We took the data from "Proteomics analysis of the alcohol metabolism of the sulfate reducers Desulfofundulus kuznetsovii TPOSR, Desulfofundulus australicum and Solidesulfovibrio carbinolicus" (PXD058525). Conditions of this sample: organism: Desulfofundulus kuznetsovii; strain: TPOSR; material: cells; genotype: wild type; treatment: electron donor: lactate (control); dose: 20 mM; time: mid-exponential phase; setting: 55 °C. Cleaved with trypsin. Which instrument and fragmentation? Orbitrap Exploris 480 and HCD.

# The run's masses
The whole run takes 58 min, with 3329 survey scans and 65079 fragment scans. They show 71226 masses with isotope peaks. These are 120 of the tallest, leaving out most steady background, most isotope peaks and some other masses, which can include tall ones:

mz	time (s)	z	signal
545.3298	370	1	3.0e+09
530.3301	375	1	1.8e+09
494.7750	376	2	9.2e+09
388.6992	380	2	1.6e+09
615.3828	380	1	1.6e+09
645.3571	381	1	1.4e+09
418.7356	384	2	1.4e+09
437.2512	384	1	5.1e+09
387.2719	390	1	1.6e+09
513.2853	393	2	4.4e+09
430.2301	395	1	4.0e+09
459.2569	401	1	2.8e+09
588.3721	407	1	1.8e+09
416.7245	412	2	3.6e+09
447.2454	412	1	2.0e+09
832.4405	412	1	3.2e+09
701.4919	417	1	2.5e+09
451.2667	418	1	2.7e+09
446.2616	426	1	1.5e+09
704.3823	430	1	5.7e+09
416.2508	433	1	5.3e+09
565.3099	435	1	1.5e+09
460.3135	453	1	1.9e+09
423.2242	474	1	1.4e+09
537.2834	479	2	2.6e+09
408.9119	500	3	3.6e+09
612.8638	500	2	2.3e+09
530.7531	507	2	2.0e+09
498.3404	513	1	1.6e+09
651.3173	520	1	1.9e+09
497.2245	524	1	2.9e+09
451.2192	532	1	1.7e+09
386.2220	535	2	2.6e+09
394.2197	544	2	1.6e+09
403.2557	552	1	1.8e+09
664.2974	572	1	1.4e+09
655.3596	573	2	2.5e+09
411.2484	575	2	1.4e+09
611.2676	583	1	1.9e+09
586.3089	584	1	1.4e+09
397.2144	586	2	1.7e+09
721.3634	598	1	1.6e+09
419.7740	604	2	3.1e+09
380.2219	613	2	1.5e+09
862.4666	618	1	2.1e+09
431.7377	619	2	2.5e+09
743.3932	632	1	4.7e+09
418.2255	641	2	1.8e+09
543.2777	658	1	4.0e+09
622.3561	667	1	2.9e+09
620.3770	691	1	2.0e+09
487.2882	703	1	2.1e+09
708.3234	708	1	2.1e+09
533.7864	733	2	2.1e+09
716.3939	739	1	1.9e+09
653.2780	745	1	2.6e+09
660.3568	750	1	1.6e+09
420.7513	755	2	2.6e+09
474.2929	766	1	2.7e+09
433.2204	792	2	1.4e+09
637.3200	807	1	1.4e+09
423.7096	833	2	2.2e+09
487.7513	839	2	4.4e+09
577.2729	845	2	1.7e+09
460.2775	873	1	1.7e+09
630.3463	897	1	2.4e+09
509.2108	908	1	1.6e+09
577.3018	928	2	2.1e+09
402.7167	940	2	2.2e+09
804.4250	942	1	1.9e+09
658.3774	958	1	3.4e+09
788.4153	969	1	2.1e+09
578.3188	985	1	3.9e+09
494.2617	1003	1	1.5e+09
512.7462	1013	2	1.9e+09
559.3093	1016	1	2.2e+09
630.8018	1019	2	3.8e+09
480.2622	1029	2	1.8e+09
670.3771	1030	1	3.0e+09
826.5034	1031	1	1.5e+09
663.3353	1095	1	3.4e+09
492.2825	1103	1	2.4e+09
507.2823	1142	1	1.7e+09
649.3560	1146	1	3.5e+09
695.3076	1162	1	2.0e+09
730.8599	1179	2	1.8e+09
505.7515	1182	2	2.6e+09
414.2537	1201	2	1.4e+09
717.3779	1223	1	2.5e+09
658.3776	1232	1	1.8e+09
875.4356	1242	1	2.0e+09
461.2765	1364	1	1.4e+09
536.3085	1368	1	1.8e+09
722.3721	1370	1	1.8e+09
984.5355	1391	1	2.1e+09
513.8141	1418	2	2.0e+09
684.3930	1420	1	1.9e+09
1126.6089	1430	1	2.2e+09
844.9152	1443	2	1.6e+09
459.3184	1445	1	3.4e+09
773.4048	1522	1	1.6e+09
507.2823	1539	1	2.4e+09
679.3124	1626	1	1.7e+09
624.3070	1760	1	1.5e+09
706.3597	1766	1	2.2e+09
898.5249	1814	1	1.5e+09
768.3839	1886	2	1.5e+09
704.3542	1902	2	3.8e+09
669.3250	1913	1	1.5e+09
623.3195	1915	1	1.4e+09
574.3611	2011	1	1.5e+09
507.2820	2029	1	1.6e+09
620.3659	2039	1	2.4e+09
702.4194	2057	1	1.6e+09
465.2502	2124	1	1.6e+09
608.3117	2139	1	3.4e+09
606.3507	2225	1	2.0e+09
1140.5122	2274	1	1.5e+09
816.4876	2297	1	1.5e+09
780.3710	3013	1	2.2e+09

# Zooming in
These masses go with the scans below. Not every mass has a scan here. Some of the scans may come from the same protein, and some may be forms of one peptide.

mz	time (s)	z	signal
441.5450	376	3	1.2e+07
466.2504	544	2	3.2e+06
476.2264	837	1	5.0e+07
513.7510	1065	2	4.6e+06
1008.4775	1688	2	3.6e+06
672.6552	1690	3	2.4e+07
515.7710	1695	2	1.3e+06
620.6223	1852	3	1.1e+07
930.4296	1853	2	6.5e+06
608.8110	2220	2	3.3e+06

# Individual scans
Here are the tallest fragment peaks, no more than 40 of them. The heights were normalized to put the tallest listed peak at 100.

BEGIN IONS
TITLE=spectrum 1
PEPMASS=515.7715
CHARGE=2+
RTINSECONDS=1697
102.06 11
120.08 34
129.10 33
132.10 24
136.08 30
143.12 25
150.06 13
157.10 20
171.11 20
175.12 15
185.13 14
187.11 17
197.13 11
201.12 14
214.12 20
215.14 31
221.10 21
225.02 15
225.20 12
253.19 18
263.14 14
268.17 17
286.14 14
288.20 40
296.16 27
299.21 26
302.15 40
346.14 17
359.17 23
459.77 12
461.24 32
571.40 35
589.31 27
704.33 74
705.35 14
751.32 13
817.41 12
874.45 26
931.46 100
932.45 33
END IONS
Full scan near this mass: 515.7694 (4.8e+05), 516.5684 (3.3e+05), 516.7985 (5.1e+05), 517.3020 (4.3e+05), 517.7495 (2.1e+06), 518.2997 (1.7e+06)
Proposed peptide: VGGIDWDLR
Match confidence: near certain
From: Flavorubredoxin (SAMN02745219_01640, A0A1M6G5M6, Desulfofundulus thermosubterraneus)
Fragment annotation:
m/z 129.10: a2
m/z 157.10: b2
m/z 175.12: y1
m/z 214.12: b3
m/z 288.20: y2
m/z 589.31: y4
m/z 704.33: y5
m/z 817.41: y6
m/z 874.45: y7
m/z 931.46: y8

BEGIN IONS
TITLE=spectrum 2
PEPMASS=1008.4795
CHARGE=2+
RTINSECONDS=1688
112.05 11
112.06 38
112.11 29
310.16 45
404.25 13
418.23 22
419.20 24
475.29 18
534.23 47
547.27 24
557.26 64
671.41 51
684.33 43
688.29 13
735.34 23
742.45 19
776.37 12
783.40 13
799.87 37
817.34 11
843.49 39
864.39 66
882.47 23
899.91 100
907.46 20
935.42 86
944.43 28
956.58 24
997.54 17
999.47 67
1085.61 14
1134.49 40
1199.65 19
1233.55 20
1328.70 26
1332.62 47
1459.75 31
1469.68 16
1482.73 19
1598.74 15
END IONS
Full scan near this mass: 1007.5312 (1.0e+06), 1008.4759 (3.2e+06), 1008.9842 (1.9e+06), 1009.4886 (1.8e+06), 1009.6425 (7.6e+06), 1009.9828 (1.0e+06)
Proposed peptide: RFDDELGWDVVHEEAAK
Match confidence: near certain
From: Flavorubredoxin (SAMN02745219_01640, A0A1M6G5M6, Desulfofundulus thermosubterraneus)
Fragment annotation:
m/z 418.23: y4
m/z 419.20: b3
m/z 534.23: b4
m/z 547.27: y5
m/z 684.33: y6
m/z 735.34: b12++
m/z 776.37: b6
m/z 783.40: y7
m/z 799.87: b13++
m/z 864.39: b14++
m/z 882.47: y8
m/z 899.91: b15++
m/z 935.42: b16++
m/z 999.47: prec-H2O++
m/z 1134.49: b9
m/z 1233.55: b10
m/z 1332.62: b11
m/z 1469.68: b12
m/z 1482.73: y13

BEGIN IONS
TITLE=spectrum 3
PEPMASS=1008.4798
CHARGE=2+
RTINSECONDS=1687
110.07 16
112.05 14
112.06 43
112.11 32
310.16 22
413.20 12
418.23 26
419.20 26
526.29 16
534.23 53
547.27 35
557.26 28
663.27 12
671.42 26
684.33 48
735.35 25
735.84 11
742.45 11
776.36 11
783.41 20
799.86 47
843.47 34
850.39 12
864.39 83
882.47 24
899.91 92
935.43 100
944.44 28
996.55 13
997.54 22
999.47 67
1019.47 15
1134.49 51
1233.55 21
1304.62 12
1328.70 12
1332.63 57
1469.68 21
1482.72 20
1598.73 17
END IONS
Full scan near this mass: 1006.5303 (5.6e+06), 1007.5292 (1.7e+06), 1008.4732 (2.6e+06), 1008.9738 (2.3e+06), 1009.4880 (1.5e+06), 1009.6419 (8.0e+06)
Same precursor as scan 2 and at about the same time. Recurring here: that scan's b15++, b16++, y4, y5, y6, y7, y8 and y13.
Proposed peptide: RFDDELGWDVVHEEAAK
Match confidence: near certain
From: Flavorubredoxin (SAMN02745219_01640, A0A1M6G5M6, Desulfofundulus thermosubterraneus)
Fragment annotation:
m/z 110.07: imm(H)
m/z 418.23: y4
m/z 419.20: b3
m/z 534.23: b4
m/z 547.27: y5
m/z 663.27: b5
m/z 684.33: y6
m/z 735.35: b12++
m/z 776.36: b6
m/z 783.41: y7
m/z 799.86: b13++
m/z 864.39: b14++
m/z 882.47: y8
m/z 899.91: b15++
m/z 935.43: b16++
m/z 999.47: prec-H2O++
m/z 1019.47: b8
m/z 1134.49: b9
m/z 1233.55: b10
m/z 1304.62: a11
m/z 1332.63: b11
m/z 1469.68: b12
m/z 1482.72: y13
m/z 1598.73: b13

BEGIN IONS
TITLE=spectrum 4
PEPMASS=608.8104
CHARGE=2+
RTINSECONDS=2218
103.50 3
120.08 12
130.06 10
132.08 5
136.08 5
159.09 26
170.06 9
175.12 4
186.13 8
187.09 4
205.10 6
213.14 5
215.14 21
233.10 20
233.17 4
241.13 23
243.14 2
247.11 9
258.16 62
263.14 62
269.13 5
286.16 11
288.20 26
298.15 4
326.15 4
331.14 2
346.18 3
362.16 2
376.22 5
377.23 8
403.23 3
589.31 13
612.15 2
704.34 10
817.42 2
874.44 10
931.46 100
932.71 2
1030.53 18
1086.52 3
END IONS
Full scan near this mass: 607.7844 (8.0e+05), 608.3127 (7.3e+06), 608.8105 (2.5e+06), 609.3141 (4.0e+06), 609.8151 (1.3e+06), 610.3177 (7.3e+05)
Compared with scan 1, the neutral mass is about 186.08 Da heavier. Recurring here: scan 1's y1, y2, y4, y5, y6, y7 and y8.
Proposed peptide: WVGGIDWDLR
Match confidence: near certain
From: Flavorubredoxin (SAMN02745219_01640, A0A1M6G5M6, Desulfofundulus thermosubterraneus)
Fragment annotation:
m/z 159.09: imm(W)
m/z 175.12: y1
m/z 258.16: a2
m/z 286.16: b2
m/z 288.20: y2
m/z 403.23: y3
m/z 589.31: y4
m/z 704.34: y5
m/z 817.42: y6
m/z 874.44: y7
m/z 931.46: y8
m/z 1030.53: y9

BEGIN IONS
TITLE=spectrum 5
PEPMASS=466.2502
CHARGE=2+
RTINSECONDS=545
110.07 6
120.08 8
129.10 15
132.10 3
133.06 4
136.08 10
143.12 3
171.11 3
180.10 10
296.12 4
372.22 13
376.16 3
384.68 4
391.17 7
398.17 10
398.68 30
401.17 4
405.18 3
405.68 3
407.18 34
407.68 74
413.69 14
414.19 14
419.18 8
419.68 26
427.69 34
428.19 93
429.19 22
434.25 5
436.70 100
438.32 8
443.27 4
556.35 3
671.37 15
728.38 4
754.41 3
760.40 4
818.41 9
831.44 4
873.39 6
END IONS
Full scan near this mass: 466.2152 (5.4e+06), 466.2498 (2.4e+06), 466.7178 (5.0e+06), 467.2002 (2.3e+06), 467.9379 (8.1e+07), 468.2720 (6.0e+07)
Proposed peptide: IM(+15.99)DLAPGAK
Match confidence: very likely
From: Flavorubredoxin (SAMN02745219_01640, A0A1M6G5M6, Desulfofundulus thermosubterraneus)
Fragment annotation:
m/z 129.10: y1-H2O
m/z 372.22: y4
m/z 376.16: b3
m/z 434.25: prec-CH4SO++
m/z 443.27: y5
m/z 556.35: y6
m/z 671.37: y7
m/z 754.41: y8-CH4SO
m/z 818.41: y8

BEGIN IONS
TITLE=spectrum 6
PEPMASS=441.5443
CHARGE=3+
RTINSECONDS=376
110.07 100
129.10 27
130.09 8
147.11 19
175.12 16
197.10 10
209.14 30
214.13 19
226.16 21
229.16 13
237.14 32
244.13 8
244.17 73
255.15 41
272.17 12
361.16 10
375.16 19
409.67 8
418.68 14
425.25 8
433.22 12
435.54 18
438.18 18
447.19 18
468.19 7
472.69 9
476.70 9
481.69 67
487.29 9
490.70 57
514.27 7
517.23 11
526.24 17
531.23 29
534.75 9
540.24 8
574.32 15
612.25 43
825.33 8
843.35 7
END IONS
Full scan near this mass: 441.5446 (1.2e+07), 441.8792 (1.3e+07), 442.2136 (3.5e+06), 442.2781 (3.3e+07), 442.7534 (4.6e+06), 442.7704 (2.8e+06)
Proposed peptide: HVEMDHSGSVPK
Match confidence: near certain
From: Flavorubredoxin (SAMN02745219_01640, A0A1M6G5M6, Desulfofundulus thermosubterraneus)
Fragment annotation:
m/z 110.07: imm(H)
m/z 129.10: y1-H2O
m/z 130.09: y1-NH3
m/z 147.11: y1
m/z 209.14: a2
m/z 226.16: y2-H2O
m/z 237.14: b2
m/z 244.17: y2
m/z 375.16: b6++
m/z 409.67: b7-H2O++
m/z 418.68: b7++
m/z 435.54: prec-H2O+++
m/z 438.18: b8-H2O++
m/z 447.19: b8++
m/z 481.69: b9-H2O++
m/z 487.29: y5
m/z 490.70: b9++
m/z 531.23: b10-H2O++
m/z 534.75: y10-H2O++
m/z 540.24: b10++
m/z 574.32: y6
m/z 612.25: b5

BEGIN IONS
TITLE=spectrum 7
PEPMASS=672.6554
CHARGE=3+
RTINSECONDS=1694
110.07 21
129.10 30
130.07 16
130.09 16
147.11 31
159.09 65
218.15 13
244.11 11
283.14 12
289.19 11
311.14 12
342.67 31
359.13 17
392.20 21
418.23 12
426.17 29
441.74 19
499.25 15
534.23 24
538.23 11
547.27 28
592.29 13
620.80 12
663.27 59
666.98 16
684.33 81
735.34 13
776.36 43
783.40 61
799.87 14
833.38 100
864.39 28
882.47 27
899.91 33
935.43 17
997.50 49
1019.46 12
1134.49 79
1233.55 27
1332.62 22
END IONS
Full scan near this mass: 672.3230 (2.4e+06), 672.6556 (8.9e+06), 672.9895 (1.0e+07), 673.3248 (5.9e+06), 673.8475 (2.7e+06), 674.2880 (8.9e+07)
The same neutral mass as scan 2, at another charge and at about the same time. Shared peaks include scan 2's b14++, b15++, b16++, y4, y5, y6, y7 and y8.
Proposed peptide: RFDDELGWDVVHEEAAK
Match confidence: near certain
From: Flavorubredoxin (SAMN02745219_01640, A0A1M6G5M6, Desulfofundulus thermosubterraneus)
Fragment annotation:
m/z 110.07: imm(H)
m/z 129.10: y1-H2O
m/z 130.09: y1-NH3
m/z 147.11: y1
m/z 159.09: imm(W)
m/z 218.15: y2
m/z 244.11: int(GW)
m/z 289.19: y3
m/z 342.67: y6++
m/z 359.13: int(GWD)
m/z 392.20: y7++
m/z 418.23: y4
m/z 441.74: y8++
m/z 499.25: y9++
m/z 534.23: b4
m/z 547.27: y5
m/z 592.29: y10++
m/z 620.80: y11++
m/z 663.27: b5
m/z 666.98: prec-NH3+++
m/z 684.33: y6
m/z 735.34: b12++
m/z 776.36: b6
m/z 783.40: y7
m/z 799.87: b13++
m/z 833.38: b7
m/z 864.39: b14++
m/z 882.47: y8
m/z 899.91: b15++
m/z 935.43: b16++
m/z 997.50: y9
m/z 1019.46: b8
m/z 1134.49: b9
m/z 1233.55: b10
m/z 1332.62: b11

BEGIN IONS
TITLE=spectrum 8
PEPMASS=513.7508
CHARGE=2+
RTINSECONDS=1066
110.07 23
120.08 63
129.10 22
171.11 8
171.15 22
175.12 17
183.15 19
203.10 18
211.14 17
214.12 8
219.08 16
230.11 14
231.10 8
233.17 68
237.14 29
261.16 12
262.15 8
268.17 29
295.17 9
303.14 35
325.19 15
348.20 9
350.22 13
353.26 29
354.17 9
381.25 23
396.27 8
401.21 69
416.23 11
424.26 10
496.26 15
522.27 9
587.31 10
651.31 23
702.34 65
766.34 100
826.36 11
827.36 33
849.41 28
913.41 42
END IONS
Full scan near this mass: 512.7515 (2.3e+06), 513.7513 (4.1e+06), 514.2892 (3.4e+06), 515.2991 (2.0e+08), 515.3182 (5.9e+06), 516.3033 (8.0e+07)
Proposed peptide: LFDEM(+15.99)LSR
Match confidence: near certain
From: Flavorubredoxin (SAMN02745219_01640, A0A1M6G5M6, Desulfofundulus thermosubterraneus)
Fragment annotation:
m/z 120.08: imm(F)
m/z 175.12: y1
m/z 233.17: a2
m/z 261.16: b2
m/z 262.15: y2
m/z 522.27: y4
m/z 587.31: y5-CH4SO
m/z 651.31: y5
m/z 702.34: y6-CH4SO
m/z 766.34: y6
m/z 849.41: y7-CH4SO
m/z 913.41: y7

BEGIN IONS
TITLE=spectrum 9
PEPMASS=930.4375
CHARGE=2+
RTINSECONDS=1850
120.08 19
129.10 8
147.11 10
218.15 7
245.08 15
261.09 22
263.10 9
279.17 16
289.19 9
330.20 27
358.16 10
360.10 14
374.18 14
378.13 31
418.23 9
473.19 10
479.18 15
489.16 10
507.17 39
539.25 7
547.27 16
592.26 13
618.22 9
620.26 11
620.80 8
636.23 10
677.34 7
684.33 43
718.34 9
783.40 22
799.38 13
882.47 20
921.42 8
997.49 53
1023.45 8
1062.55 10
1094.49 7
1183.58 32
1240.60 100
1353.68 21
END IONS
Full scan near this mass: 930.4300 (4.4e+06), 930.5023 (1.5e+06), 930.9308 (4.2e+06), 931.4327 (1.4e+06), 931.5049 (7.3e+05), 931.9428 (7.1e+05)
Against scan 7, this peptide measures about 156.08 Da lighter. The peaks in common include scan 7's y3, y4, y5, y6, y7, y8, y9 and y11++.
Proposed peptide: FDDELGWDVVHEEAAK
Match confidence: very likely
From: Flavorubredoxin (SAMN02745219_01640, A0A1M6G5M6, Desulfofundulus thermosubterraneus)
Fragment annotation:
m/z 120.08: imm(F)
m/z 129.10: y1-H2O
m/z 147.11: y1
m/z 218.15: y2
m/z 245.08: int(DE)
m/z 263.10: b2
m/z 289.19: y3
m/z 358.16: int(DEL)
m/z 360.10: int(DDE)
m/z 378.13: b3
m/z 418.23: y4
m/z 473.19: int(DDEL)
m/z 479.18: a4
m/z 489.16: b4-H2O
m/z 507.17: b4
m/z 547.27: y5
m/z 592.26: a5
m/z 620.26: b5
m/z 620.80: y11++
m/z 684.33: y6
m/z 783.40: y7
m/z 799.38: y14++
m/z 882.47: y8
m/z 921.42: prec-H2O++
m/z 997.49: y9
m/z 1183.58: y10
m/z 1240.60: y11
m/z 1353.68: y12

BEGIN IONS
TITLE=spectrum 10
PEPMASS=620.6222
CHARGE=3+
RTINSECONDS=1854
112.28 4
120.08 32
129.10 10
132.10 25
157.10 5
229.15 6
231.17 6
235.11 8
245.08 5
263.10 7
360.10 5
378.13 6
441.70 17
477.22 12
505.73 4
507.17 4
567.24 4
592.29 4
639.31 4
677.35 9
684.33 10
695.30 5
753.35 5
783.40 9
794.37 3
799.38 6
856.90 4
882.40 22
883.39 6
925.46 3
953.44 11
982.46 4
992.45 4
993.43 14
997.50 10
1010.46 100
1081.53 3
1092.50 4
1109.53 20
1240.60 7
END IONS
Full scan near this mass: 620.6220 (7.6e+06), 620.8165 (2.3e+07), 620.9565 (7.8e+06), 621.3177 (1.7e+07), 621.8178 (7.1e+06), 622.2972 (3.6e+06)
The same neutral mass as scan 9, at another charge and at about the same time. Recurring here: scan 9's b2, b3, b4, y6, y7, y9, y11 and y14++.
Proposed peptide: FDDELGWDVVHEEAAK
Match confidence: near certain
From: Flavorubredoxin (SAMN02745219_01640, A0A1M6G5M6, Desulfofundulus thermosubterraneus)
Fragment annotation:
m/z 120.08: imm(F)
m/z 129.10: y1-H2O
m/z 235.11: a2
m/z 263.10: b2
m/z 360.10: int(DDE)
m/z 378.13: b3
m/z 507.17: b4
m/z 592.29: y10++
m/z 677.35: y12++
m/z 684.33: y6
m/z 783.40: y7
m/z 799.38: y14++
m/z 856.90: y15++
m/z 997.50: y9
m/z 1240.60: y11

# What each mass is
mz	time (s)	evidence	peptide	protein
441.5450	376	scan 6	HVEMDHSGSVPK	Flavorubredoxin (A0A1M6G5M6)
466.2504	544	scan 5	IM(+15.99)DLAPGAK	Flavorubredoxin (A0A1M6G5M6)
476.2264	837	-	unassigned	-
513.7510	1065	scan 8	LFDEM(+15.99)LSR	Flavorubredoxin (A0A1M6G5M6)
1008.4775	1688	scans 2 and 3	RFDDELGWDVVHEEAAK	Flavorubredoxin (A0A1M6G5M6)
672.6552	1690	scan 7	RFDDELGWDVVHEEAAK	Flavorubredoxin (A0A1M6G5M6)
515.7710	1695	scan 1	VGGIDWDLR	Flavorubredoxin (A0A1M6G5M6)
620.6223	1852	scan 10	FDDELGWDVVHEEAAK	Flavorubredoxin (A0A1M6G5M6)
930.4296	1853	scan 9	FDDELGWDVVHEEAAK	Flavorubredoxin (A0A1M6G5M6)
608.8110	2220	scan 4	WVGGIDWDLR	Flavorubredoxin (A0A1M6G5M6)

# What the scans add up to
- Scans 1, 2, 3, 4, 5, 6, 7, 8, 9 and 10: 7 peptides of Flavorubredoxin (SAMN02745219_01640, A0A1M6G5M6, Desulfofundulus thermosubterraneus). These scans cover residues 12-21, 54-61, 78-98 and 174-190 of its 390 residues.